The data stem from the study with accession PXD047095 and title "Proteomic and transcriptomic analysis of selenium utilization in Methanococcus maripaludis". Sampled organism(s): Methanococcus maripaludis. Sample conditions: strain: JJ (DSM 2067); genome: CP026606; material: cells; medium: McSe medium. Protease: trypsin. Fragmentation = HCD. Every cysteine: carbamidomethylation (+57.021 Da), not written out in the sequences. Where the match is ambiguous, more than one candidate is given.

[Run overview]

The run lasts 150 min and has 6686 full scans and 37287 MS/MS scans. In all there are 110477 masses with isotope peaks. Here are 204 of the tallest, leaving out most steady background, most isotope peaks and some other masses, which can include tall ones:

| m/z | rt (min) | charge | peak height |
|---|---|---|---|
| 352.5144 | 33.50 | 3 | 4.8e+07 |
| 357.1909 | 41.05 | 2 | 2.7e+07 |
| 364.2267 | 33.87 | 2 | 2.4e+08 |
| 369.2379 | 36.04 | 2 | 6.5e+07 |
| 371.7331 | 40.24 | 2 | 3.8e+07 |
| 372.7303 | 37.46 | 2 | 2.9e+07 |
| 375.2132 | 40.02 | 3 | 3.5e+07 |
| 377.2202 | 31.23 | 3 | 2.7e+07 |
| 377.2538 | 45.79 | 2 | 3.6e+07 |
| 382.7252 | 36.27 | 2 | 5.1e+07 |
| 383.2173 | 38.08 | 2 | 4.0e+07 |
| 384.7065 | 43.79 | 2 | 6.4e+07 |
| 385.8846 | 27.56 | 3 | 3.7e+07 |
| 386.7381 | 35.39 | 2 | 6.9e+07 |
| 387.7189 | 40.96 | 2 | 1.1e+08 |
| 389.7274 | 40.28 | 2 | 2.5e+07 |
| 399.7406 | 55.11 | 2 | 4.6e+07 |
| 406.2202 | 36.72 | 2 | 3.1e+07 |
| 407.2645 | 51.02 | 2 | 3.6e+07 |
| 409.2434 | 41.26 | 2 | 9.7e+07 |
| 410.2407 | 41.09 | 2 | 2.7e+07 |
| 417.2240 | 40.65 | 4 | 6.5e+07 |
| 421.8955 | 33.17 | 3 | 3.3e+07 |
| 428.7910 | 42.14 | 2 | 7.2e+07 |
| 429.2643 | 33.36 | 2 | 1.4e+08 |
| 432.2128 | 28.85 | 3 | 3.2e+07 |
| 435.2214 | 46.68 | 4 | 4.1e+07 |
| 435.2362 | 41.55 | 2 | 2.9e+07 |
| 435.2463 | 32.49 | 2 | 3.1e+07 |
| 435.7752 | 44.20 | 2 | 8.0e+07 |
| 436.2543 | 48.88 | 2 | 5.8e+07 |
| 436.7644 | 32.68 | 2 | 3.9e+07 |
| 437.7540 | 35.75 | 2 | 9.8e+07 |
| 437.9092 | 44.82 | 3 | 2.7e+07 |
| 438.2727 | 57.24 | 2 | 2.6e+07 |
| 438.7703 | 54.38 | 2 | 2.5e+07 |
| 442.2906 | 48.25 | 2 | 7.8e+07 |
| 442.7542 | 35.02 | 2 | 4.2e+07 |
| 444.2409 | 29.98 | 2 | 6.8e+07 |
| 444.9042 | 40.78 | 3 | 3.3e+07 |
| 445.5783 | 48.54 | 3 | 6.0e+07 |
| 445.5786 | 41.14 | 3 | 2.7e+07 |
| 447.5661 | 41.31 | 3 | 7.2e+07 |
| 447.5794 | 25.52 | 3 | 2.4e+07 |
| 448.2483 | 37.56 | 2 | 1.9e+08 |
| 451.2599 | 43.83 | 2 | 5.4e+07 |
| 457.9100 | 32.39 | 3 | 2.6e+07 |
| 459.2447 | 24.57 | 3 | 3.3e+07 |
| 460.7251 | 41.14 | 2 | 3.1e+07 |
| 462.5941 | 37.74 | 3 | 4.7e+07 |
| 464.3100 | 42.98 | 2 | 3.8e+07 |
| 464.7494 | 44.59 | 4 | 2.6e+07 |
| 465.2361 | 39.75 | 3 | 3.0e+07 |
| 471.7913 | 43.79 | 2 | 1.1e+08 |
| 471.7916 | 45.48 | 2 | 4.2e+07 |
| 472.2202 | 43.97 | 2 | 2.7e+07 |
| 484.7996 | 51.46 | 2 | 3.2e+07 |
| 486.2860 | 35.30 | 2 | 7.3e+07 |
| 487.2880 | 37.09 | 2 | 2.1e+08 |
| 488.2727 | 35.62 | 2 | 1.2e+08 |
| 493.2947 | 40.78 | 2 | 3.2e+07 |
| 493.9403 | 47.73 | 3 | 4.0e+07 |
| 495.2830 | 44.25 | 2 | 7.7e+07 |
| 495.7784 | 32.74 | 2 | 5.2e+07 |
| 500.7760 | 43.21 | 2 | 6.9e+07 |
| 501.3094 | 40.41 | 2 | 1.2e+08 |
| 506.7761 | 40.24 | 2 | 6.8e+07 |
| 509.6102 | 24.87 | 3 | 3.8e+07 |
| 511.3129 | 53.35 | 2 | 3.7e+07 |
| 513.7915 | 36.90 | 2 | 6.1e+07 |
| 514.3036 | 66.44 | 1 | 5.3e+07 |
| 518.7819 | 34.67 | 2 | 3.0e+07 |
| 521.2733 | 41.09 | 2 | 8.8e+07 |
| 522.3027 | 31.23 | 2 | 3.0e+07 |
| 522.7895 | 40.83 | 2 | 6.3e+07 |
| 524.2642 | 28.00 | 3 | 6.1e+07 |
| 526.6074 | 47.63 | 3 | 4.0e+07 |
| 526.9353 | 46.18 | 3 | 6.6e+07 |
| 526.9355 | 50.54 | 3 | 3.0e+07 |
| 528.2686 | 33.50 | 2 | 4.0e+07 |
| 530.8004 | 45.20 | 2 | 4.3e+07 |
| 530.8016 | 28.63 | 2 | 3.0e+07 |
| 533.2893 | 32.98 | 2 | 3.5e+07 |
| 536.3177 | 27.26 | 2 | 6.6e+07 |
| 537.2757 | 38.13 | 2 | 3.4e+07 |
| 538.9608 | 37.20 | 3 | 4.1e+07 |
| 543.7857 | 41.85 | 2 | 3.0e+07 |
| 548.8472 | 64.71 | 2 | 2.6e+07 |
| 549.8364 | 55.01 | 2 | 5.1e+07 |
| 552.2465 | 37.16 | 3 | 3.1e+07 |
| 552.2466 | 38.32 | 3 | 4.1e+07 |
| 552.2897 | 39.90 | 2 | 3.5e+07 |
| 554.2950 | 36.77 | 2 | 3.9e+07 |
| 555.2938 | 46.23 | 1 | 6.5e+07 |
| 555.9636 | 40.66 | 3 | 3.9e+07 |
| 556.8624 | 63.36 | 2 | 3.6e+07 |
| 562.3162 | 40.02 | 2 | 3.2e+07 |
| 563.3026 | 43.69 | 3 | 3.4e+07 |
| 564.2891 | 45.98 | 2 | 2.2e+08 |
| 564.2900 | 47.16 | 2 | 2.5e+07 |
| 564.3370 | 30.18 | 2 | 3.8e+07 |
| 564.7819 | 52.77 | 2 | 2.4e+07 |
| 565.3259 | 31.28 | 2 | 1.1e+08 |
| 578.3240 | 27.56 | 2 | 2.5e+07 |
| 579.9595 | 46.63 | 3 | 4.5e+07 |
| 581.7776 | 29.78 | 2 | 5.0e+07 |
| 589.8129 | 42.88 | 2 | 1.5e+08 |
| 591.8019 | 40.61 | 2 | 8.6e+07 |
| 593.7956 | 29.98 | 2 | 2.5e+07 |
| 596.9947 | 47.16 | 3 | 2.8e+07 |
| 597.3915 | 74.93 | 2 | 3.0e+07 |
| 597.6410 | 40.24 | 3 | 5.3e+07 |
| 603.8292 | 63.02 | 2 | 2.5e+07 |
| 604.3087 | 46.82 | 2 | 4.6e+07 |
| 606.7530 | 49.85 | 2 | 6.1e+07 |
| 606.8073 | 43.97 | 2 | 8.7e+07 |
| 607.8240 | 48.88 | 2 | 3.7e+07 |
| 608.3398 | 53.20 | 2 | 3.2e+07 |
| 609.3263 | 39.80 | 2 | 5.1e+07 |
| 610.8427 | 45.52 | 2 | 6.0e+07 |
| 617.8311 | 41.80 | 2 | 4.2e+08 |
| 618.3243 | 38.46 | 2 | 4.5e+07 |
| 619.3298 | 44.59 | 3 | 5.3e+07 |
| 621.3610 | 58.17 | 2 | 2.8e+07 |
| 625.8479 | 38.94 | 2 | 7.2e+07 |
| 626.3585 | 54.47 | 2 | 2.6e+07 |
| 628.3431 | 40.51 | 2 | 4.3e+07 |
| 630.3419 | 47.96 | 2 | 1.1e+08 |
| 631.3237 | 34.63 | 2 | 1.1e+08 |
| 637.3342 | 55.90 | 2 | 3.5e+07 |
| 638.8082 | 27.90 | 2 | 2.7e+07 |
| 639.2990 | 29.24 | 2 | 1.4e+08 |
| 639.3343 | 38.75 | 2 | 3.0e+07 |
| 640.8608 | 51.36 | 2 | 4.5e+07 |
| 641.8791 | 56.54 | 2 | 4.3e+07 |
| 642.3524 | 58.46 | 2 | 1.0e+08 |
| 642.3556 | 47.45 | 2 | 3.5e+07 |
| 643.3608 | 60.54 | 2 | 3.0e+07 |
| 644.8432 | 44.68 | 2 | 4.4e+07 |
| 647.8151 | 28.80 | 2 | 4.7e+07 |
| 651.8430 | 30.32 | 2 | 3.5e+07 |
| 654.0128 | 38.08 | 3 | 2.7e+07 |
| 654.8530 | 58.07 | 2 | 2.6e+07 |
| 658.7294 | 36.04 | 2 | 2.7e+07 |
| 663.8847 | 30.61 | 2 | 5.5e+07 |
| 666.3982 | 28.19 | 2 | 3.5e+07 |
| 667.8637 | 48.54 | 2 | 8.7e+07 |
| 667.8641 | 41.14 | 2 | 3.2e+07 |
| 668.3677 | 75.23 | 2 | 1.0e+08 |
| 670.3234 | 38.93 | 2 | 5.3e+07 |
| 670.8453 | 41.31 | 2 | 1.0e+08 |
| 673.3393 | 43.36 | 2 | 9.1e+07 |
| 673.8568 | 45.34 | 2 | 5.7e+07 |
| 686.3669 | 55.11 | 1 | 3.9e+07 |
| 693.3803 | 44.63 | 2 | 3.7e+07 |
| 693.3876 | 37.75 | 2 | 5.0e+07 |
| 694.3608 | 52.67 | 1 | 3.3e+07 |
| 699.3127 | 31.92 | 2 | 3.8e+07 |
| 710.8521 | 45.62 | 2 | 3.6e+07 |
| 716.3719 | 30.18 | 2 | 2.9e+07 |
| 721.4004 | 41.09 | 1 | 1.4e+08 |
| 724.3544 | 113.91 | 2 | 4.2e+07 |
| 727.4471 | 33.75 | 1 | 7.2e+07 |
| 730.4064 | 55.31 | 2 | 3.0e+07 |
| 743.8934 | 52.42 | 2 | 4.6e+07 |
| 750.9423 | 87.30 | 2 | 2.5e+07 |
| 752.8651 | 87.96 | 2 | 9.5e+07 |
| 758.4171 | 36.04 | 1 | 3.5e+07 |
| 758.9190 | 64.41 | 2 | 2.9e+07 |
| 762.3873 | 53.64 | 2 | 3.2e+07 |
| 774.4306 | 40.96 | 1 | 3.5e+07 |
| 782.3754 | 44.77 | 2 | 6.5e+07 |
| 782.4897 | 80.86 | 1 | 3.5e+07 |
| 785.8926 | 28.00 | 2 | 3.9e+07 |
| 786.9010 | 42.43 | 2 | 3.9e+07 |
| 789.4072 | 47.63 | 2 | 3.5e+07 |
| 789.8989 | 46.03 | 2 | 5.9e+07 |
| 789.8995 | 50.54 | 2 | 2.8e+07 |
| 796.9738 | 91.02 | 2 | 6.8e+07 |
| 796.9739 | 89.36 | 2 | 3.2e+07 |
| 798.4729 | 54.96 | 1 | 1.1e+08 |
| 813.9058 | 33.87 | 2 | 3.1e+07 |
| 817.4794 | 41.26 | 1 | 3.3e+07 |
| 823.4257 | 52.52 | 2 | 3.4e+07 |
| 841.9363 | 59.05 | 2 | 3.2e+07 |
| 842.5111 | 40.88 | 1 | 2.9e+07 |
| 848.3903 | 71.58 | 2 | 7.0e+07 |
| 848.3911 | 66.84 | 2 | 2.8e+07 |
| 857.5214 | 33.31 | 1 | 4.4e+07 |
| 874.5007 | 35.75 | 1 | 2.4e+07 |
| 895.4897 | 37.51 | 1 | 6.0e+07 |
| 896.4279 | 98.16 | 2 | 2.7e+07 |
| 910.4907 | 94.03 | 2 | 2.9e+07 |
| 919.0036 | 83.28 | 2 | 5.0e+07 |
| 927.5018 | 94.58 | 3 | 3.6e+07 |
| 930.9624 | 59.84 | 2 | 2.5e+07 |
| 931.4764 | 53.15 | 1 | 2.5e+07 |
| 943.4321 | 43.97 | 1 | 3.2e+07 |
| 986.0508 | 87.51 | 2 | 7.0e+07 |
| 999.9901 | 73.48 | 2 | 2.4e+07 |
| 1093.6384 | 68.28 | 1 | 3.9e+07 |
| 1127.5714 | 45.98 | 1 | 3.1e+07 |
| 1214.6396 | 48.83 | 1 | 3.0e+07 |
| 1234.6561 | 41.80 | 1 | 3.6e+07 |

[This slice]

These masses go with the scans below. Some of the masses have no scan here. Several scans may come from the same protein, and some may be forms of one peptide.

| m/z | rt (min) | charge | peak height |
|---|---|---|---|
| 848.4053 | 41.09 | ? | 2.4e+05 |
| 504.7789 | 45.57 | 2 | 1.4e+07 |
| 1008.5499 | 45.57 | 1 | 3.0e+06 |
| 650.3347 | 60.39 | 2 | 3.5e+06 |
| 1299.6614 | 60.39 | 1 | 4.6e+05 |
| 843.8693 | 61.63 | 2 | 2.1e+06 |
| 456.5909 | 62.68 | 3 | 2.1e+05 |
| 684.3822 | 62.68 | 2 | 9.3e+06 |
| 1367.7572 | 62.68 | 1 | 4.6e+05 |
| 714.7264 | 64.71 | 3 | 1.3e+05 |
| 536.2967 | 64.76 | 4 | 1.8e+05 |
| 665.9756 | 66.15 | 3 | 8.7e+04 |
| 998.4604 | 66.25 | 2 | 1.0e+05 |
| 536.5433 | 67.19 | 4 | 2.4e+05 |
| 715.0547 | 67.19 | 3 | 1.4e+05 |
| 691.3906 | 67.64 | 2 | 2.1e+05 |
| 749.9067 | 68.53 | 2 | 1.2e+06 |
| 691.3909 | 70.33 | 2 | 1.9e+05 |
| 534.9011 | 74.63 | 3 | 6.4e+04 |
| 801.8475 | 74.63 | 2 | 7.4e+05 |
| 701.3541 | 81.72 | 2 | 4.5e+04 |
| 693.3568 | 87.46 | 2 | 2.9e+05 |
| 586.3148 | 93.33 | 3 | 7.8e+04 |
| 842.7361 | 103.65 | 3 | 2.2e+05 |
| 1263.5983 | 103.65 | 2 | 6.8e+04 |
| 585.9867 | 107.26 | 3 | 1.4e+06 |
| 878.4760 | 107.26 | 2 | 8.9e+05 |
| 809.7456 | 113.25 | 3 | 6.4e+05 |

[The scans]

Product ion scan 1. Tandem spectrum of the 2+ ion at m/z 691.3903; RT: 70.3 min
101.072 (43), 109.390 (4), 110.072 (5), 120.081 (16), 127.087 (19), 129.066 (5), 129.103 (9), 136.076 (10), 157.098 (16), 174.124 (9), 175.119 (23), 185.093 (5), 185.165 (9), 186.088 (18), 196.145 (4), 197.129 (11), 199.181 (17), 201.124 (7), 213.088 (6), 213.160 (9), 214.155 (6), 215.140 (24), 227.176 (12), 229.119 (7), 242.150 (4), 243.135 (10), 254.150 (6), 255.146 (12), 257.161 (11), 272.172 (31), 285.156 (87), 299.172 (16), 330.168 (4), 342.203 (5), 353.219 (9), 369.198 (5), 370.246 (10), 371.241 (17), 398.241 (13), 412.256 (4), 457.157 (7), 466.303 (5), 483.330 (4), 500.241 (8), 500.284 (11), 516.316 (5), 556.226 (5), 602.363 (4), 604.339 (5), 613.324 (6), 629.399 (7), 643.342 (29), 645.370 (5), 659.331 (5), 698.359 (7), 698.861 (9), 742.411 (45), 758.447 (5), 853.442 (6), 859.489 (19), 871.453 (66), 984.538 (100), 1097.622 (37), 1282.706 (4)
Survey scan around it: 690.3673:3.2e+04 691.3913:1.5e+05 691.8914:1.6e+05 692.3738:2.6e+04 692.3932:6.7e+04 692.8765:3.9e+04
Interpreted peaks:
m/z 175.12: y1
m/z 272.17: y2
m/z 371.24: y3
m/z 500.28: y4
m/z 643.34: y5
m/z 742.41: y6
m/z 871.45: y7
m/z 984.54: y8
m/z 1097.62: y9
m/z 1282.71: y11
m/z 157.10: b2
m/z 285.16: b3
m/z 398.24: b4
m/z 255.15: y2-17
m/z 853.44: y7-18
m/z 604.34: y10-18(2+)
m/z 129.10: a2
m/z 257.16: a3
m/z 370.25: a4
m/z 186.09: int(GQ)
m/z 197.13: int(VP)
m/z 199.18: int(IL-28)
m/z 201.12: int(EV-28)
m/z 214.16: int(QI-28)
m/z 215.14: int(LE-28)
m/z 227.18: int(IL)
m/z 229.12: int(EV)
m/z 242.15: int(QI)
m/z 243.14: int(LE)
m/z 299.17: int(GQI)
m/z 342.20: int(LEV)
m/z 412.26: int(GQIL)
m/z 101.07: immonium Q
Candidate peptides: {"VGQILEVE(me)EVPR": "85%"}
Protein: Methionine--tRNA ligase (metG, Q6M0E5)

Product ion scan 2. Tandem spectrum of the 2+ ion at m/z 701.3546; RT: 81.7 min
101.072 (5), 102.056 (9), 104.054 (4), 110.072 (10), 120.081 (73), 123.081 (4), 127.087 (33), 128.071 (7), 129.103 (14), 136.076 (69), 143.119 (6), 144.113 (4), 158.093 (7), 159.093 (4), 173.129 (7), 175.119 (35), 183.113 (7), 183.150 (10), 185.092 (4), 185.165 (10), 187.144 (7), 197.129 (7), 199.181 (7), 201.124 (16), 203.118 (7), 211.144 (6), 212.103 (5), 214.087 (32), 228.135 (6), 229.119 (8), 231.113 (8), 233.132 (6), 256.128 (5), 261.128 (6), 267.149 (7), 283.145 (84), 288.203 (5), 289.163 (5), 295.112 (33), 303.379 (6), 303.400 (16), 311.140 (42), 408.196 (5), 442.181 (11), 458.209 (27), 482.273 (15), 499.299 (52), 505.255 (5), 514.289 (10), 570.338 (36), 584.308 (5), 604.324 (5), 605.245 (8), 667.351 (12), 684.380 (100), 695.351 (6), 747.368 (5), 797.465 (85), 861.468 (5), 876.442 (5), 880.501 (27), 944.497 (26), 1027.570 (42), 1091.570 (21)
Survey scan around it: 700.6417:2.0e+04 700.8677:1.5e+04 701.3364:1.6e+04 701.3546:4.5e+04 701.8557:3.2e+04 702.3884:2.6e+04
Interpreted peaks:
m/z 175.12: y1
m/z 289.16: y2
m/z 499.30: y4
m/z 570.34: y5
m/z 684.38: y6
m/z 797.47: y7
m/z 944.50: y8
m/z 1091.57: y9
m/z 311.14: b2
m/z 458.21: b3
m/z 605.25: b4
m/z 158.09: y1-17
m/z 482.27: y4-17
m/z 667.35: y6-17
m/z 880.50: y8-64
m/z 1027.57: y9-64
m/z 283.15: a2
m/z 183.15: int(PL-28)
m/z 211.14: int(PL)
m/z 228.14: int(IN)
m/z 233.13: int(M(ox)I-28)
m/z 261.13: int(M(ox)I)
m/z 295.11: int(FM(ox))
m/z 408.20: int(FM(ox)I)
m/z 442.18: int(FFM(ox))
m/z 104.05: immonium M
m/z 120.08: immonium F
m/z 136.08: immonium Y
Candidate peptides: {"YFFM(ox)INAPLNR": "99%"}
Protein: Methionine--tRNA ligase (metG, Q6M0E5)

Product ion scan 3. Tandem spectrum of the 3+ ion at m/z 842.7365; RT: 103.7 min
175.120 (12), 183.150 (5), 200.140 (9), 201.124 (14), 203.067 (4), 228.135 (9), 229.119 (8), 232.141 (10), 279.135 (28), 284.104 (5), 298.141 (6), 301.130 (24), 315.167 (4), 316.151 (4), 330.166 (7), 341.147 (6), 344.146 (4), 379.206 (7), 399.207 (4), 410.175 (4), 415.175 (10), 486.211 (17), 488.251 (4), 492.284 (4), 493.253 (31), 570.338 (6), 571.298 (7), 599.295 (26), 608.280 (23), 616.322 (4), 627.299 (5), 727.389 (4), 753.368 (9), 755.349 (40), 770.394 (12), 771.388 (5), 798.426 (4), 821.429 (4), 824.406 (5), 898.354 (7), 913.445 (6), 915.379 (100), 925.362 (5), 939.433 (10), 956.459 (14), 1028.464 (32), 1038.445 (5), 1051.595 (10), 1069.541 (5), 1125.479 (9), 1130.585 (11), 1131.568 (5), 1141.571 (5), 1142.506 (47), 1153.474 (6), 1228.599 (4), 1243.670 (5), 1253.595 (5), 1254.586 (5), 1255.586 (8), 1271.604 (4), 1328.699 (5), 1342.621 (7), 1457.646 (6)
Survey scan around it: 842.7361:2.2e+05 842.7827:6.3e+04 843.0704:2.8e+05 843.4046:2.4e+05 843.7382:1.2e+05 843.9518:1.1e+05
Interpreted peaks:
m/z 175.12: y1
m/z 232.14: y2
m/z 379.21: y3
m/z 493.25: y4
m/z 608.28: y5
m/z 755.35: y6
m/z 915.38: y7
m/z 1028.46: y8
m/z 1142.51: y9
m/z 1255.59: y10
m/z 1342.62: y11
m/z 1457.65: y12
m/z 301.13: b2
m/z 415.18: b3
m/z 486.21: b4
m/z 599.30: b5
m/z 770.39: b6
m/z 956.46: b8
m/z 1069.54: b9
m/z 1271.60: b11
m/z 898.35: y7-17
m/z 1125.48: y9-17
m/z 753.37: b6-17
m/z 824.41: b7-17
m/z 939.43: b8-17
m/z 1253.60: b11-18
m/z 1254.59: b11-17
m/z 627.30: b11-18(2+)
m/z 571.30: a5
m/z 200.14: int(LN-28)
m/z 201.12: int(SL)
m/z 203.07: int(DS)
m/z 228.14: int(LN)
m/z 229.12: int(DL)
m/z 298.14: int(LDS-18)
m/z 315.17: int(SLN)
m/z 316.15: int(LDS)
m/z 344.15: int(DLD)
Candidate peptides: {"YHNAIK(carb)ADLDSLNICFDNFGR": "90%"}
Protein: Methionine--tRNA ligase (metG, Q6M0E5)

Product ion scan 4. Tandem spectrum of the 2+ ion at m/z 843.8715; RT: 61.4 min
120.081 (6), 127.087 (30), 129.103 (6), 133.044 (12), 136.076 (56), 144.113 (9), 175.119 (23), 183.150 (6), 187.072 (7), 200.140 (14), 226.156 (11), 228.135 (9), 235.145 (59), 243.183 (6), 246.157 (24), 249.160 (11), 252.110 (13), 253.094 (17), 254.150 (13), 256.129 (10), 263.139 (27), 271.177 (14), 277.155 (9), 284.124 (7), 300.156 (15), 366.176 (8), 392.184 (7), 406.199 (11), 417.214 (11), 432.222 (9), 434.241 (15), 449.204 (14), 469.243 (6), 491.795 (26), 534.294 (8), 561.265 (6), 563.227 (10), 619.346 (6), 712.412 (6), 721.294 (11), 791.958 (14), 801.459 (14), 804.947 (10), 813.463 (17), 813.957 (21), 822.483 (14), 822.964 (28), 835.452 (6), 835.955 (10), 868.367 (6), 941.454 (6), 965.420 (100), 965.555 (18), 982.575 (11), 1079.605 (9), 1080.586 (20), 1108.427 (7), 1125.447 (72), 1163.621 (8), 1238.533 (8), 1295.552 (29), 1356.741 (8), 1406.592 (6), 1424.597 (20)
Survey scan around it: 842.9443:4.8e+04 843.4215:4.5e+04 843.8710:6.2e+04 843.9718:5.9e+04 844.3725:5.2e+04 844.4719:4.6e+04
Interpreted peaks:
m/z 175.12: y1
m/z 246.16: y2
m/z 432.22: y4
m/z 561.27: y5
m/z 721.29: y6
m/z 868.37: y7
m/z 965.42: y8
m/z 1125.45: y9
m/z 563.23: y9(2+)
m/z 1238.53: y10
m/z 1295.55: y11
m/z 1424.60: y12
m/z 263.14: b2
m/z 392.18: b3
m/z 449.20: b4
m/z 1108.43: y9-17
m/z 1406.59: y12-18
m/z 235.15: a2
m/z 187.07: int(EG)
m/z 300.16: int(EGI)
m/z 120.08: immonium F
m/z 133.04: immonium C(cam)
m/z 136.08: immonium Y
Candidate peptides: {"YVEGICPFCEGEAR": "99%"}
Protein: Methionine--tRNA ligase (metG, Q6M0E5)

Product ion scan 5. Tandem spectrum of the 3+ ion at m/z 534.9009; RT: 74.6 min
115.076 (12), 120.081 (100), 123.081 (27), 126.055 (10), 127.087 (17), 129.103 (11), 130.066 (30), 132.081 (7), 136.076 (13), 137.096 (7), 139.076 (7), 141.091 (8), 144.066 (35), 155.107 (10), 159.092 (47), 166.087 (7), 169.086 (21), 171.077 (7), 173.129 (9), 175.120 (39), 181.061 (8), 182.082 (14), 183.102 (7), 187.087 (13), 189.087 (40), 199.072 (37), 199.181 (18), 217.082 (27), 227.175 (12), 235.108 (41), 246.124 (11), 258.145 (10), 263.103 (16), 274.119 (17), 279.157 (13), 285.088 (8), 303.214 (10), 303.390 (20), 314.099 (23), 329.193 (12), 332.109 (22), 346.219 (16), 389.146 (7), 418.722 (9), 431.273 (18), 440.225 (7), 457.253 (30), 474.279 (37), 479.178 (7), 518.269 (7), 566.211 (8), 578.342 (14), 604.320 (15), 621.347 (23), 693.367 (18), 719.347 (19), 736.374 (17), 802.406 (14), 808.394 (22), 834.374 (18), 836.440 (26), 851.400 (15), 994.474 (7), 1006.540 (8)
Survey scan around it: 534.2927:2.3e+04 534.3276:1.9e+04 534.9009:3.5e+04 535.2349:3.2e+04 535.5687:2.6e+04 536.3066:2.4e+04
Interpreted peaks:
m/z 175.12: y1
m/z 346.22: y2
m/z 474.28: y3
m/z 621.35: y4
m/z 736.37: y5
m/z 851.40: y6
m/z 217.08: b2
m/z 332.11: b3
m/z 479.18: b4
m/z 566.21: b5
m/z 329.19: y2-17
m/z 457.25: y3-17
m/z 604.32: y4-17
m/z 719.35: y5-17
m/z 834.37: y6-17
m/z 199.07: b2-18
m/z 314.10: b3-18
m/z 189.09: a2
m/z 235.11: int(FS)
m/z 246.12: int(SW-28)
m/z 263.10: int(DF)
m/z 274.12: int(SW)
m/z 389.15: int(SWD)
m/z 120.08: immonium F
m/z 159.09: immonium W
Candidate peptides: {"DTDFSWDDFQK(carb)R": "90%"}
Protein: Methionine--tRNA ligase (metG, Q6M0E5)

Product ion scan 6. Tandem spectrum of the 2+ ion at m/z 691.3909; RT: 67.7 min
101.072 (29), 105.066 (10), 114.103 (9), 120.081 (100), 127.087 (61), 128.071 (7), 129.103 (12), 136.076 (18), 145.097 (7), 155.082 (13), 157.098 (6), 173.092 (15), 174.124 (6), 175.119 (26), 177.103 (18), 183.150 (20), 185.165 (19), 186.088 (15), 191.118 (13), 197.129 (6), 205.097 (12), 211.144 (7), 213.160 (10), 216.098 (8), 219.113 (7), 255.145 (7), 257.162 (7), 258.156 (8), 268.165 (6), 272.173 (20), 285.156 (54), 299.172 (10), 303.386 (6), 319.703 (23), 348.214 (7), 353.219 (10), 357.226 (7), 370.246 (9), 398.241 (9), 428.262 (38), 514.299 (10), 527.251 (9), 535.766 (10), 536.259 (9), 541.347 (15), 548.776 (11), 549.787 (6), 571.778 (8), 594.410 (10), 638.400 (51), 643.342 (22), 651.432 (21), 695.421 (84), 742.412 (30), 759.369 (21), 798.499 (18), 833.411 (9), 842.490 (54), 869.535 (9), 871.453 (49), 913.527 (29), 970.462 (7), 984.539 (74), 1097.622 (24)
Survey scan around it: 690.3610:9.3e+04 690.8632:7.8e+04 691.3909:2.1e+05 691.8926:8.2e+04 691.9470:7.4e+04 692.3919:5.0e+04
Same precursor as scan 1, but 3 min earlier. A modification may sit on another residue here, which would move the fragments between the two sites. Recurring here: that scan's b4, y1, y2, y5, y6, y7, y8 and y9.
Interpreted peaks:
m/z 175.12: y1
m/z 272.17: y2
m/z 514.30: y4
m/z 643.34: y5
m/z 742.41: y6
m/z 871.45: y7
m/z 984.54: y8
m/z 1097.62: y9
m/z 157.10: b2
m/z 285.16: b3
m/z 398.24: b4
m/z 255.15: y2-17
m/z 129.10: a2
m/z 257.16: a3
m/z 370.25: a4
m/z 299.17: int(GQI)
m/z 101.07: immonium Q
Candidate peptides: {"VGQILEVEE(me)VPR": "85%"}
Protein: Methionine--tRNA ligase (metG, Q6M0E5)

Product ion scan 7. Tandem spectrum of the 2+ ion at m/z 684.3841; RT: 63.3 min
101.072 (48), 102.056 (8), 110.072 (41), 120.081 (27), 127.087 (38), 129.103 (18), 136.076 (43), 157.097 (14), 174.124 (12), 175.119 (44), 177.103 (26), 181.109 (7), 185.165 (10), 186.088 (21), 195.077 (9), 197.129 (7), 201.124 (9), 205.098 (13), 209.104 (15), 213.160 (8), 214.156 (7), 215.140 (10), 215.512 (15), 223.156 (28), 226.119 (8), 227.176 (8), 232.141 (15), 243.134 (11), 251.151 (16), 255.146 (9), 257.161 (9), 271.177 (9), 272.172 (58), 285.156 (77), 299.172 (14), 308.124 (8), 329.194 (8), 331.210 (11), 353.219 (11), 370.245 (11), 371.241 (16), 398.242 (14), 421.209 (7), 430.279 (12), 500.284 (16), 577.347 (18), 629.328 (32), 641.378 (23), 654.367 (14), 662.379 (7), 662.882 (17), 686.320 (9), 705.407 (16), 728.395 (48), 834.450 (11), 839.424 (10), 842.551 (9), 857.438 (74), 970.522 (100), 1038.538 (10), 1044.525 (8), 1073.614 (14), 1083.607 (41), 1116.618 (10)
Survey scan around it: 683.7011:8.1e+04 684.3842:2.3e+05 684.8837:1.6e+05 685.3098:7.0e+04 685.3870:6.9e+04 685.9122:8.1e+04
Compared with scan 1, this peptide measures about 14.01 Da lighter. Shared peaks include scan 1's b2, b3, b4, y1, y2, y3 and y4. Moved by the same mass: that scan's y5 to 629.33, y6 to 728.40, y7 to 857.44, y8 to 970.52, y9 to 1083.61.
Interpreted peaks:
m/z 175.12: y1
m/z 272.17: y2
m/z 371.24: y3
m/z 500.28: y4
m/z 629.33: y5
m/z 728.40: y6
m/z 857.44: y7
m/z 970.52: y8
m/z 1083.61: y9
m/z 157.10: b2
m/z 285.16: b3
m/z 398.24: b4
m/z 255.15: y2-17
m/z 839.42: y7-18
m/z 129.10: a2
m/z 257.16: a3
m/z 370.25: a4
m/z 186.09: int(GQ)
m/z 197.13: int(VP)
m/z 215.14: int(LE-28)
m/z 227.18: int(IL)
m/z 243.13: int(LE)
m/z 299.17: int(GQI)
m/z 101.07: immonium Q
m/z 102.06: immonium E
Candidate peptides: {"VGQILEVEEVPR": "99%"}
Protein: Methionine--tRNA ligase (metG, Q6M0E5)

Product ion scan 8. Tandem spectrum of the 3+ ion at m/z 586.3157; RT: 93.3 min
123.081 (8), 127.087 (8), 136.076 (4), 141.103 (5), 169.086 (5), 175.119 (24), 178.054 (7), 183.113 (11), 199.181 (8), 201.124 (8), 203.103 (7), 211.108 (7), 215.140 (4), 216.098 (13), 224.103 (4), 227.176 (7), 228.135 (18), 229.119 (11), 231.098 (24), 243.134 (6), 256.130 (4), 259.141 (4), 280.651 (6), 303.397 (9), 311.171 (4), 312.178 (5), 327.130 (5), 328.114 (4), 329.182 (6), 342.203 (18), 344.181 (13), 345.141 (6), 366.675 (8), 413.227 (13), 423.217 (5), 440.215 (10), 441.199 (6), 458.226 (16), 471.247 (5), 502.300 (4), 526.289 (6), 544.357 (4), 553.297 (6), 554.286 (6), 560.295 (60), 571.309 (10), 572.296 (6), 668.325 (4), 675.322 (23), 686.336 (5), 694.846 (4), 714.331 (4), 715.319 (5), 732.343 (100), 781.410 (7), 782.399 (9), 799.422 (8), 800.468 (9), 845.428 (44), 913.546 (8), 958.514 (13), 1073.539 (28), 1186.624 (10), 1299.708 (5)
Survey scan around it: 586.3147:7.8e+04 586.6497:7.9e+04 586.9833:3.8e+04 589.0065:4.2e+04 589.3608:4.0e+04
Interpreted peaks:
m/z 175.12: y1
m/z 312.18: y2
m/z 413.23: y3
m/z 560.30: y4
m/z 280.65: y4(2+)
m/z 675.32: y5
m/z 732.34: y6
m/z 366.68: y6(2+)
m/z 845.43: y7
m/z 423.22: y7(2+)
m/z 958.51: y8
m/z 1073.54: y9
m/z 1186.62: y10
m/z 1299.71: y11
m/z 228.14: b2
m/z 329.18: b3
m/z 458.23: b4
m/z 571.31: b5
m/z 799.42: b7
m/z 714.33: y6-18
m/z 715.32: y6-17
m/z 471.25: y8-17(2+)
m/z 211.11: b2-17
m/z 311.17: b3-18
m/z 440.22: b4-18
m/z 441.20: b4-17
m/z 553.30: b5-18
m/z 554.29: b5-17
m/z 781.41: b7-18
m/z 782.40: b7-17
m/z 199.18: int(LI-28)
m/z 201.12: int(ID-28)
m/z 203.10: int(TE-28)
m/z 215.14: int(EL-28)
m/z 216.10: int(NT)
m/z 227.18: int(LI)
m/z 229.12: int(ID)
m/z 231.10: int(TE)
m/z 243.13: int(EL)
m/z 327.13: int(NTE-18)
m/z 342.20: int(LID)
m/z 344.18: int(TEL)
m/z 345.14: int(NTE)
Candidate peptides: {"INTELIDIIGN(deam)FTHR": "99%"}
Protein: Methionine--tRNA ligase (metG, Q6M0E5)

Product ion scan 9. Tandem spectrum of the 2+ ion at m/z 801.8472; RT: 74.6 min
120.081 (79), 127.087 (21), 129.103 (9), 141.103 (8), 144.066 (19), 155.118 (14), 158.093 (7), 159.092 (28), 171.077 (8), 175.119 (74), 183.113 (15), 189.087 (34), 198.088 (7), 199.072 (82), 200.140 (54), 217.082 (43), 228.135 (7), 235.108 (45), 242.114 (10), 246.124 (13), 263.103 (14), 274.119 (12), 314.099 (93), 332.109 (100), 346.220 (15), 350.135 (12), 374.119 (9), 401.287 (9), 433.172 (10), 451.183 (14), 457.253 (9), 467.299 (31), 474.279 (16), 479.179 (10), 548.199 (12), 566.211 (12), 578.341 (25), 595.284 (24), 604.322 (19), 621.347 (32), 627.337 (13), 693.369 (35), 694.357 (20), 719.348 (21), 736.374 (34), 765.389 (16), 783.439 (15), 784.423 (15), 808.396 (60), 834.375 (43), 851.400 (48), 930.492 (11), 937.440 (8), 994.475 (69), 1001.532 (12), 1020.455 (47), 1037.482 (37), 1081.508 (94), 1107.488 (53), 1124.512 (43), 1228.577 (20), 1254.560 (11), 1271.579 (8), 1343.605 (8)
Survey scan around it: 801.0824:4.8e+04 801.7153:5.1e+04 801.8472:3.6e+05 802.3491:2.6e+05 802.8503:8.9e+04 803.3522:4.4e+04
Same neutral mass as scan 5, in a different charge state and at about the same time. Recurring here: that scan's b4, b5, y1, y2, y3, y4, y5 and y6.
Interpreted peaks:
m/z 175.12: y1
m/z 346.22: y2
m/z 474.28: y3
m/z 621.35: y4
m/z 736.37: y5
m/z 851.40: y6
m/z 1037.48: y7
m/z 1124.51: y8
m/z 1271.58: y9
m/z 217.08: b2
m/z 332.11: b3
m/z 479.18: b4
m/z 566.21: b5
m/z 158.09: y1-17
m/z 457.25: y3-17
m/z 604.32: y4-17
m/z 719.35: y5-17
m/z 834.38: y6-17
m/z 1020.46: y7-17
m/z 1107.49: y8-17
m/z 1254.56: y9-17
m/z 199.07: b2-18
m/z 314.10: b3-18
m/z 548.20: b5-18
m/z 189.09: a2
m/z 451.18: a4
m/z 235.11: int(FS)
m/z 246.12: int(SW-28)
m/z 263.10: int(DF)
m/z 274.12: int(SW)
m/z 350.14: int(DFS)
m/z 120.08: immonium F
m/z 159.09: immonium W
Candidate peptides: {"DTDFSWDDFQK(carb)R": "90%"}
Protein: Methionine--tRNA ligase (metG, Q6M0E5)

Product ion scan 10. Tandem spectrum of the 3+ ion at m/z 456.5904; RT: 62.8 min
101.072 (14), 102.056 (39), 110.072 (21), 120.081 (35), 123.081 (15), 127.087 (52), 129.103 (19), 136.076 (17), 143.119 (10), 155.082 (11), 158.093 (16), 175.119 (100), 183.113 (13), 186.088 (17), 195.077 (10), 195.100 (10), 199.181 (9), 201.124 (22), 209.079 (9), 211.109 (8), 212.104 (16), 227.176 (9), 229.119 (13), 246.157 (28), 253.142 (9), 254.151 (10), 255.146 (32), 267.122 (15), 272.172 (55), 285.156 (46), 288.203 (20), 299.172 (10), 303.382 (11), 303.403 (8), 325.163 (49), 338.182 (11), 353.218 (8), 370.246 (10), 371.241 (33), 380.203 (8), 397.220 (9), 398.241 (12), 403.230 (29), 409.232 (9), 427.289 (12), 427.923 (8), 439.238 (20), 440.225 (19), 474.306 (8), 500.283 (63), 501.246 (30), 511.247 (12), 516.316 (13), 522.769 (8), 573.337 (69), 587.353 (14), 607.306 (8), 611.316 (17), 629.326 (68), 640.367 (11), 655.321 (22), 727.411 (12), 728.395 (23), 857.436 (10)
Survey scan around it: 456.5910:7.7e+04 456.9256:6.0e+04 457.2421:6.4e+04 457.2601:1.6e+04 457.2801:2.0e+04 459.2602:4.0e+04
The same neutral mass as scan 7, in a different charge state. Recurring here: scan 7's b4, y1, y2, y3, y4, y5, y6 and y7.
Interpreted peaks:
m/z 175.12: y1
m/z 272.17: y2
m/z 371.24: y3
m/z 500.28: y4
m/z 629.33: y5
m/z 728.40: y6
m/z 857.44: y7
m/z 285.16: b3
m/z 398.24: b4
m/z 640.37: b6
m/z 158.09: y1-17
m/z 255.15: y2-17
m/z 611.32: y5-18
m/z 129.10: a2
m/z 370.25: a4
m/z 299.17: int(GQI)
m/z 101.07: immonium Q
m/z 102.06: immonium E
Candidate peptides: {"VGQILEVEEVPR": "99%"}
Protein: Methionine--tRNA ligase (metG, Q6M0E5)

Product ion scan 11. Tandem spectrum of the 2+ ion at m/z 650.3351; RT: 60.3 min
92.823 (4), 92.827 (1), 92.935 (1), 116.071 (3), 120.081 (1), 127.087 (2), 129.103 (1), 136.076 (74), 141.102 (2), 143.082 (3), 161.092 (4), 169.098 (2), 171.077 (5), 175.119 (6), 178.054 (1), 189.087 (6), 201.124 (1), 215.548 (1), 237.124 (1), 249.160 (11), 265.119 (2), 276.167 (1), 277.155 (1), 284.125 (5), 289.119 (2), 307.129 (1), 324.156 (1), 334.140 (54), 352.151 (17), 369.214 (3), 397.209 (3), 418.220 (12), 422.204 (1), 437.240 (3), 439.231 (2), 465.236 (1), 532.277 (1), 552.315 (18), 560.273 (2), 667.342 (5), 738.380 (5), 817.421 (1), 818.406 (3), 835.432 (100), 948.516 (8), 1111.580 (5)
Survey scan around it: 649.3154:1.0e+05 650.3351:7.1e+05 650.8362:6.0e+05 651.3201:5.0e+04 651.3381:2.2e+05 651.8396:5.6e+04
Interpreted peaks:
m/z 175.12: y1
m/z 276.17: y2
m/z 439.23: y3
m/z 552.32: y4
m/z 667.34: y5
m/z 738.38: y6
m/z 835.43: y7
m/z 418.22: y7(2+)
m/z 948.52: y8
m/z 1111.58: y9
m/z 189.09: b2
m/z 352.15: b3
m/z 465.24: b4
m/z 422.20: y3-17
m/z 817.42: y7-18
m/z 818.41: y7-17
m/z 171.08: b2-18
m/z 334.14: b3-18
m/z 161.09: a2
m/z 324.16: a3
m/z 437.24: a4
m/z 141.10: int(PA-28)
m/z 169.10: int(PA)
m/z 237.12: int(TY-28)
m/z 249.16: int(YI-28)
m/z 265.12: int(TY)
m/z 277.16: int(YI)
m/z 284.13: int(PAD)
m/z 397.21: int(IPAD)
m/z 560.27: int(PADIY)
m/z 136.08: immonium Y
Candidate peptides: {"STYIPADIYTR": "99%"}
Protein: a variant or close relative of Methionine--tRNA ligase (metG, Q6M0E5)

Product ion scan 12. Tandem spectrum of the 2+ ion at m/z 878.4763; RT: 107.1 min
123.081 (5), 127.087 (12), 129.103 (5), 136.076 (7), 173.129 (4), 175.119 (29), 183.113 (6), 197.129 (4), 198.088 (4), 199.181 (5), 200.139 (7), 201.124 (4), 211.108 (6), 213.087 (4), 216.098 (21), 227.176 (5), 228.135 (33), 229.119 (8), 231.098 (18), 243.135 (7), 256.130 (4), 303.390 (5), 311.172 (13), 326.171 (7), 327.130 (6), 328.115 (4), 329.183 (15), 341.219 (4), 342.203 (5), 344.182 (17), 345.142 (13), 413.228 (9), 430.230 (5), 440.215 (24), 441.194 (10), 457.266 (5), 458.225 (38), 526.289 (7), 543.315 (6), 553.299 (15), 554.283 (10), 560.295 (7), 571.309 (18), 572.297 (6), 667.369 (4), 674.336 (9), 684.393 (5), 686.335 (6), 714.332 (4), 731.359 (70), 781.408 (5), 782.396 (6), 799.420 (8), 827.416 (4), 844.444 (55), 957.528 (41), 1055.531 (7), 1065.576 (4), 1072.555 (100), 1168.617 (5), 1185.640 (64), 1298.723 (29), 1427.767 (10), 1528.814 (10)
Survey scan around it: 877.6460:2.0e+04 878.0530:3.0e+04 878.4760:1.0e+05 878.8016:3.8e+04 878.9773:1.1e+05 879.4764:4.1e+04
Against scan 8, this peptide measures about 0.99 Da lighter. Recurring here: scan 8's b2, b3, b4, b5, b7, y1, y3 and y4. Shifted by that mass: that scan's y5 to 674.34, y6 to 731.36, y7 to 844.44, y8 to 957.53, y9 to 1072.56.
Interpreted peaks:
m/z 175.12: y1
m/z 413.23: y3
m/z 560.30: y4
m/z 674.34: y5
m/z 731.36: y6
m/z 844.44: y7
m/z 957.53: y8
m/z 1072.56: y9
m/z 1185.64: y10
m/z 1298.72: y11
m/z 1427.77: y12
m/z 1528.81: y13
m/z 228.14: b2
m/z 329.18: b3
m/z 458.23: b4
m/z 571.31: b5
m/z 684.39: b6
m/z 799.42: b7
m/z 714.33: y6-17
m/z 827.42: y7-17
m/z 1055.53: y9-17
m/z 1168.62: y10-17
m/z 211.11: b2-17
m/z 311.17: b3-18
m/z 440.22: b4-18
m/z 441.19: b4-17
m/z 553.30: b5-18
m/z 554.28: b5-17
m/z 667.37: b6-17
m/z 781.41: b7-18
m/z 782.40: b7-17
m/z 1065.58: b10-17
m/z 200.14: a2
m/z 430.23: a4
m/z 543.32: a5
m/z 198.09: int(NT-18)
m/z 199.18: int(LI-28)
m/z 201.12: int(ID-28)
m/z 213.09: int(TE-18)
m/z 216.10: int(NT)
m/z 227.18: int(LI)
m/z 229.12: int(ID)
m/z 231.10: int(TE)
m/z 243.14: int(EL)
m/z 326.17: int(TEL-18)
m/z 327.13: int(NTE-18)
m/z 342.20: int(LID)
m/z 344.18: int(TEL)
m/z 345.14: int(NTE)
m/z 457.27: int(TELI)
Candidate peptides: {"INTELIDIIGNFTHR": "99%"}
Protein: Methionine--tRNA ligase (metG, Q6M0E5)

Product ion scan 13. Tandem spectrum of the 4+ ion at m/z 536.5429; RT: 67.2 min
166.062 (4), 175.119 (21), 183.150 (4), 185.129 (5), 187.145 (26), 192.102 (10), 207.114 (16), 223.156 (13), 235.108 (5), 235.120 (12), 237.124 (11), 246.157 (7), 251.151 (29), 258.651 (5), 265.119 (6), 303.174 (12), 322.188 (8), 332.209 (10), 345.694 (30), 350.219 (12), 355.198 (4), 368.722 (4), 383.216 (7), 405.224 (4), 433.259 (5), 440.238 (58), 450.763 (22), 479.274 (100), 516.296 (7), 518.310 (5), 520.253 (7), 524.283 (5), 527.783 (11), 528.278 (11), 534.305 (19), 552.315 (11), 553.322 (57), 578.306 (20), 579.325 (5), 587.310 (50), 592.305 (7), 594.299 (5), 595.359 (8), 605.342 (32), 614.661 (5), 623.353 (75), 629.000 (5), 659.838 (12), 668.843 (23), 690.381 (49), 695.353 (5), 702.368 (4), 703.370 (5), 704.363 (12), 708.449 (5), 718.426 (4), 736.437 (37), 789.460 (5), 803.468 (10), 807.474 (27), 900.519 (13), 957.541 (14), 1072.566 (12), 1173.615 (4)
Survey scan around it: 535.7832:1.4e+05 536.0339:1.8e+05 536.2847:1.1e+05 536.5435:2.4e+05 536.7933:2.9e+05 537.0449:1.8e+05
Interpreted peaks:
m/z 175.12: y1
m/z 246.16: y2
m/z 383.22: y3
m/z 440.24: y4
m/z 553.32: y5
m/z 690.38: y6
m/z 345.69: y6(2+)
m/z 803.47: y7
m/z 900.52: y8
m/z 450.76: y8(2+)
m/z 957.54: y9
m/z 479.27: y9(2+)
m/z 1072.57: y10
m/z 1173.62: y11
m/z 587.31: y11(2+)
m/z 668.84: y12(2+)
m/z 704.36: y13(2+)
m/z 251.15: b2
m/z 350.22: b3
m/z 552.32: b5
m/z 623.35: b6
m/z 736.44: b7
m/z 368.72: b7(2+)
m/z 807.47: b8
m/z 528.28: y10-17(2+)
m/z 578.31: y11-18(2+)
m/z 659.84: y12-18(2+)
m/z 695.35: y13-18(2+)
m/z 332.21: b3-18
m/z 433.26: b4-18
m/z 534.31: b5-18
m/z 605.34: b6-18
m/z 303.17: b6-18(2+)
m/z 718.43: b7-18
m/z 789.46: b8-18
m/z 223.16: a2
m/z 595.36: a6
m/z 185.13: int(AL)
m/z 207.11: int(AY-28)
m/z 235.11: int(AY)
m/z 237.12: int(YT-28)
m/z 265.12: int(YT)
m/z 405.22: int(GPLH)
m/z 518.31: int(PLHLG)
Candidate peptides: {"HLVTTALAYTN(deam)GPLHLGHAR": "99%"}
Protein: Methionine--tRNA ligase (metG, Q6M0E5)

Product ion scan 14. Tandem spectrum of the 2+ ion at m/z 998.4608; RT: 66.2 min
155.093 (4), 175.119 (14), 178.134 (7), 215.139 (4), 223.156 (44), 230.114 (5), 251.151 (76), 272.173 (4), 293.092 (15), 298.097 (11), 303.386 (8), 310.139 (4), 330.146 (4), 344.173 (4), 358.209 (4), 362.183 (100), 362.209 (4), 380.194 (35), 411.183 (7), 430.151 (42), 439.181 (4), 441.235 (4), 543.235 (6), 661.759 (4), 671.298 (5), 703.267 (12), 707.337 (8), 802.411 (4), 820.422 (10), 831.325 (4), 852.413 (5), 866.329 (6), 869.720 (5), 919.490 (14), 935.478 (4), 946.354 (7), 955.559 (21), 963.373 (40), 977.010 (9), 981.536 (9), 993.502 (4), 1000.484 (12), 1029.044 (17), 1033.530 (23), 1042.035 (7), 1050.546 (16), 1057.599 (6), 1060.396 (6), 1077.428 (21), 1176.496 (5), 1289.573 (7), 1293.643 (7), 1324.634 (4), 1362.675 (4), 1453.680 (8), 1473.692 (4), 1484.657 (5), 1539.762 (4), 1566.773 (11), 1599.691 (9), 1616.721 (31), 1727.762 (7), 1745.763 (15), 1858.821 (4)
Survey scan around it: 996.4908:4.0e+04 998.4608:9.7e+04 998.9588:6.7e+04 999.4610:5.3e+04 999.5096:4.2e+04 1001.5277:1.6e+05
Interpreted peaks:
m/z 293.09: y2
m/z 430.15: y3
m/z 543.24: y4
m/z 703.27: y5
m/z 866.33: y6
m/z 1077.43: y8
m/z 1176.50: y9
m/z 1289.57: y10
m/z 1616.72: y13
m/z 1745.76: y14
m/z 251.15: b2
m/z 380.19: b3
m/z 707.34: b6
m/z 820.42: b7
m/z 919.49: b8
m/z 1033.53: b9
m/z 1293.64: b11
m/z 1453.68: b12
m/z 1566.77: b13
m/z 852.41: b14(2+)
m/z 946.35: y7-17
m/z 1060.40: y8-17
m/z 1599.69: y13-17
m/z 1727.76: y14-18
m/z 362.18: b3-18
m/z 802.41: b7-18
m/z 223.16: a2
m/z 298.10: int(HC)
m/z 411.18: int(CIH)
m/z 441.24: int(LEPT)
m/z 671.30: int(PYCIH)
m/z 831.33: int(PYCIHC)
Candidate peptides: {"HLEPTELVNPYCIHCN": "99%"}
Protein: Methionine--tRNA ligase (metG, Q6M0E5)

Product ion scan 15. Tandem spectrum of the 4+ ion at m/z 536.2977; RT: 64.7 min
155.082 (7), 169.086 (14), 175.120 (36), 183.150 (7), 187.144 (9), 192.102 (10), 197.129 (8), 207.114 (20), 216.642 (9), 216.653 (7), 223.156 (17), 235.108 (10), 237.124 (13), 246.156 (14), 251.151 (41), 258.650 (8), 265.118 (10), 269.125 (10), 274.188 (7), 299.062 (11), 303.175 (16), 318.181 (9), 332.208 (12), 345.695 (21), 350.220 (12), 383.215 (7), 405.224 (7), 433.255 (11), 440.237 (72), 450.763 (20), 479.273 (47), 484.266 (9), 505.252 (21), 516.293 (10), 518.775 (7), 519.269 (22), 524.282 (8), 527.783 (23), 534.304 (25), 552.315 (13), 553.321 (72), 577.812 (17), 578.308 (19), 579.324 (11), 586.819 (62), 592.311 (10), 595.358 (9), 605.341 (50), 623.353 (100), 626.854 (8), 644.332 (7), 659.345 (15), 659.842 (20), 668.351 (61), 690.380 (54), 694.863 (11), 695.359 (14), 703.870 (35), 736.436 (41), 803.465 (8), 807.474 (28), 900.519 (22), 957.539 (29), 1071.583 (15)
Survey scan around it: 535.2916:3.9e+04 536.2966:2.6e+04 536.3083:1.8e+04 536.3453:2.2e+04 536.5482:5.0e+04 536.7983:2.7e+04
Against scan 13, this peptide measures about 0.98 Da lighter. The peaks in common include that scan's y5, y6, y6(2+), y7, y8, y8(2+), y9 and y9(2+). Moved by the same mass, divided by the ion's charge: that scan's y11(2+) to 586.82, y12(2+) to 668.35, y13(2+) to 703.87.
Interpreted peaks:
m/z 175.12: y1
m/z 246.16: y2
m/z 383.22: y3
m/z 440.24: y4
m/z 553.32: y5
m/z 690.38: y6
m/z 345.70: y6(2+)
m/z 803.47: y7
m/z 900.52: y8
m/z 450.76: y8(2+)
m/z 957.54: y9
m/z 479.27: y9(2+)
m/z 586.82: y11(2+)
m/z 668.35: y12(2+)
m/z 703.87: y13(2+)
m/z 251.15: b2
m/z 350.22: b3
m/z 552.32: b5
m/z 623.35: b6
m/z 736.44: b7
m/z 807.47: b8
m/z 1071.58: b10
m/z 527.78: y10-17(2+)
m/z 577.81: y11-18(2+)
m/z 578.31: y11-17(2+)
m/z 659.35: y12-18(2+)
m/z 659.84: y12-17(2+)
m/z 694.86: y13-18(2+)
m/z 695.36: y13-17(2+)
m/z 332.21: b3-18
m/z 433.26: b4-18
m/z 534.30: b5-18
m/z 605.34: b6-18
m/z 303.18: b6-18(2+)
m/z 223.16: a2
m/z 595.36: a6
m/z 155.08: int(GP)
m/z 207.11: int(AY-28)
m/z 235.11: int(AY)
m/z 237.12: int(YT-28)
m/z 265.12: int(YT)
m/z 269.13: int(NGP)
m/z 405.22: int(GPLH)
Candidate peptides: {"HLVTTALAYTNGPLHLGHAR": "99%"}
Protein: Methionine--tRNA ligase (metG, Q6M0E5)

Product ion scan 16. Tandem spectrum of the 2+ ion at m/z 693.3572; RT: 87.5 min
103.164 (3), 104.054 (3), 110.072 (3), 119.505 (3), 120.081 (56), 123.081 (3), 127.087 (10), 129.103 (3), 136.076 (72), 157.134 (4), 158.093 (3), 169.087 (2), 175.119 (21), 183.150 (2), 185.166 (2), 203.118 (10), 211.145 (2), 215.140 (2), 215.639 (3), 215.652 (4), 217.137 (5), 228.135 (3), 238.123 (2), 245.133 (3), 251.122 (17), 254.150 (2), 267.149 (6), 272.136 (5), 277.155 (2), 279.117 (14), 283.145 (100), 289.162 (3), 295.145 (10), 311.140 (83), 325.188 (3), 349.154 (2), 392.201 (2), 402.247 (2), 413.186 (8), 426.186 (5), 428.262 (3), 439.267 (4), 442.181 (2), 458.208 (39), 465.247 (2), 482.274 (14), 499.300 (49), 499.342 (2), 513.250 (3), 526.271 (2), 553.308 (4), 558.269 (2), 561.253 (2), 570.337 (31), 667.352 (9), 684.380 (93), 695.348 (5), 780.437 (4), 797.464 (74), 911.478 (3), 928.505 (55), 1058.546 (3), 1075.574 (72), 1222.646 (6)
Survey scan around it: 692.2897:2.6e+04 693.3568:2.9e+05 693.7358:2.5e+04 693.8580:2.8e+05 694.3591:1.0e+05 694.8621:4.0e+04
Compared with scan 2, this peptide measures about 15.99 Da lighter. Shared peaks include that scan's b2, b3, y1, y2, y4, y5, y6 and y7. Moved by the same mass: that scan's y8 to 928.51, y9 to 1075.57.
Interpreted peaks:
m/z 175.12: y1
m/z 289.16: y2
m/z 402.25: y3
m/z 499.30: y4
m/z 570.34: y5
m/z 684.38: y6
m/z 797.46: y7
m/z 928.51: y8
m/z 1075.57: y9
m/z 1222.65: y10
m/z 311.14: b2
m/z 458.21: b3
m/z 158.09: y1-17
m/z 272.14: y2-17
m/z 482.27: y4-17
m/z 553.31: y5-17
m/z 277.16: y5-17(2+)
m/z 667.35: y6-17
m/z 780.44: y7-17
m/z 911.48: y8-17
m/z 1058.55: y9-17
m/z 283.15: a2
m/z 183.15: int(PL-28)
m/z 211.15: int(PL)
m/z 217.14: int(MI-28)
m/z 228.14: int(IN)
m/z 245.13: int(MI)
m/z 251.12: int(FM-28)
m/z 267.15: int(FF-28)
m/z 279.12: int(FM)
m/z 295.15: int(FF)
m/z 325.19: int(PLN)
m/z 392.20: int(FMI)
m/z 426.19: int(FFM)
m/z 104.05: immonium M
m/z 120.08: immonium F
m/z 136.08: immonium Y
Candidate peptides: {"YFFMINAPLNR": "99%"}
Protein: Methionine--tRNA ligase (metG, Q6M0E5)

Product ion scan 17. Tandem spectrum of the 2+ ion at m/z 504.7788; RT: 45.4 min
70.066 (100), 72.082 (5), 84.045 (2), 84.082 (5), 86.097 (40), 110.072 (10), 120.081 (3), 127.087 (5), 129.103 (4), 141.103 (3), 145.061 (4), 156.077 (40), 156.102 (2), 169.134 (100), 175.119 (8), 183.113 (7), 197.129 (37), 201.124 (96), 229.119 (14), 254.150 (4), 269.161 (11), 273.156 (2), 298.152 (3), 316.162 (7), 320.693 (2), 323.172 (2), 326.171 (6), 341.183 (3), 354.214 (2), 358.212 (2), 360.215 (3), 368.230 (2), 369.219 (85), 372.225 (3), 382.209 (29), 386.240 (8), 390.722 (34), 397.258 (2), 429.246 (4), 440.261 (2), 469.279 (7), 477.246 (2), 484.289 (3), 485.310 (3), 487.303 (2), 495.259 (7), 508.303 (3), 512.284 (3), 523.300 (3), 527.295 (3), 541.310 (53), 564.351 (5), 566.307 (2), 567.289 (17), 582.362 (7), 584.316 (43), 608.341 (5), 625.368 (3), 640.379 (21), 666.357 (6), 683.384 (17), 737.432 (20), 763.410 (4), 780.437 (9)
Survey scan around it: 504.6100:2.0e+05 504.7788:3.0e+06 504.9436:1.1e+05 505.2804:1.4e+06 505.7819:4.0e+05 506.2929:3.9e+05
Interpreted peaks:
m/z 156.08: y1
m/z 269.16: y2
m/z 440.26: y3
m/z 527.30: y4
m/z 584.32: y5
m/z 683.38: y6
m/z 780.44: y7
m/z 390.72: y7(2+)
m/z 229.12: b2
m/z 326.17: b3
m/z 566.31: y5-18
m/z 567.29: y5-17
m/z 666.36: y6-17
m/z 763.41: y7-17
m/z 382.21: y7-17(2+)
m/z 201.12: a2
m/z 145.06: int(GS)
m/z 169.13: int(PV-28)
m/z 197.13: int(PV)
m/z 254.15: int(PVG)
m/z 298.15: int(GSK(carb)-18)
m/z 316.16: int(GSK(carb))
m/z 341.18: int(PVGS)
m/z 354.21: int(SK(carb)I-18)
m/z 372.23: int(SK(carb)I)
m/z 429.25: int(GSK(carb)I)
m/z 512.28: int(PVGSK(carb))
m/z 625.37: int(PVGSK(carb)I)
m/z 70.07: immonium P
m/z 72.08: immonium V
m/z 86.10: immonium L/I
m/z 110.07: immonium H
Candidate peptides: {"DLPVGSK(carb)IH": "90%"}
Protein: Methionine--tRNA ligase (metG, Q6M0E5)

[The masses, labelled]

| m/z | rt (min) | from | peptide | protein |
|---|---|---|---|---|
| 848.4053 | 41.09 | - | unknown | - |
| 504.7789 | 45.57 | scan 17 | DLPVGSK(carb)IH | metG |
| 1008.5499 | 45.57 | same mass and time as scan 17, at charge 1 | DLPVGSK(carb)IH | metG |
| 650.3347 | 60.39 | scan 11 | STYIPADIYTR | a variant or close relative of metG |
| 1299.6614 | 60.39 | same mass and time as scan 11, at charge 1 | STYIPADIYTR | a variant or close relative of metG |
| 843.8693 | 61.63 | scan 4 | YVEGICPFCEGEAR | metG |
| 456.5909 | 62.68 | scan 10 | VGQILEVEEVPR | metG |
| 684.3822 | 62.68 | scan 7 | VGQILEVEEVPR | metG |
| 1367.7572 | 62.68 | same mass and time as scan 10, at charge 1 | VGQILEVEEVPR | metG |
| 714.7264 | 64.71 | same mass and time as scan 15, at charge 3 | HLVTTALAYTNGPLHLGHAR | metG |
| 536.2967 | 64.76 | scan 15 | HLVTTALAYTNGPLHLGHAR | metG |
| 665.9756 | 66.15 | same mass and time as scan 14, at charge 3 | HLEPTELVNPYCIHCN | metG |
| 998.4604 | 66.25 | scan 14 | HLEPTELVNPYCIHCN | metG |
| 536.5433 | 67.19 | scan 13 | HLVTTALAYTN(deam)GPLHLGHAR | metG |
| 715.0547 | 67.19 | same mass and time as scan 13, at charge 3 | HLVTTALAYTN(deam)GPLHLGHAR | metG |
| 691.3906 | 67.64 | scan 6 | VGQILEVEE(me)VPR | metG |
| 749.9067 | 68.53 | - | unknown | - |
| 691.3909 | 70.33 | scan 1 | VGQILEVE(me)EVPR | metG |
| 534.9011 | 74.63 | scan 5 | DTDFSWDDFQK(carb)R | metG |
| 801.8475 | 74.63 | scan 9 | DTDFSWDDFQK(carb)R | metG |
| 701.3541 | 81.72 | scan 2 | YFFM(ox)INAPLNR | metG |
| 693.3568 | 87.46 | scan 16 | YFFMINAPLNR | metG |
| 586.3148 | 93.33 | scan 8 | INTELIDIIGN(deam)FTHR | metG |
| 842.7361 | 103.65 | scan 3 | YHNAIK(carb)ADLDSLNICFDNFGR | metG |
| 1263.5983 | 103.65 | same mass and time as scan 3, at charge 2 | YHNAIK(carb)ADLDSLNICFDNFGR | metG |
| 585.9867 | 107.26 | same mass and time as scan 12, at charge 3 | INTELIDIIGNFTHR | metG |
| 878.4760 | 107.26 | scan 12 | INTELIDIIGNFTHR | metG |
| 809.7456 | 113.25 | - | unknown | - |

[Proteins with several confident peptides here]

- Scans 1, 2, 3, 4, 5, 6, 7, 8, 9, 10, 11, 12, 13, 14, 15, 16 and 17: 10 peptides of Methionine--tRNA ligase (metG, Q6M0E5) or of its close relatives.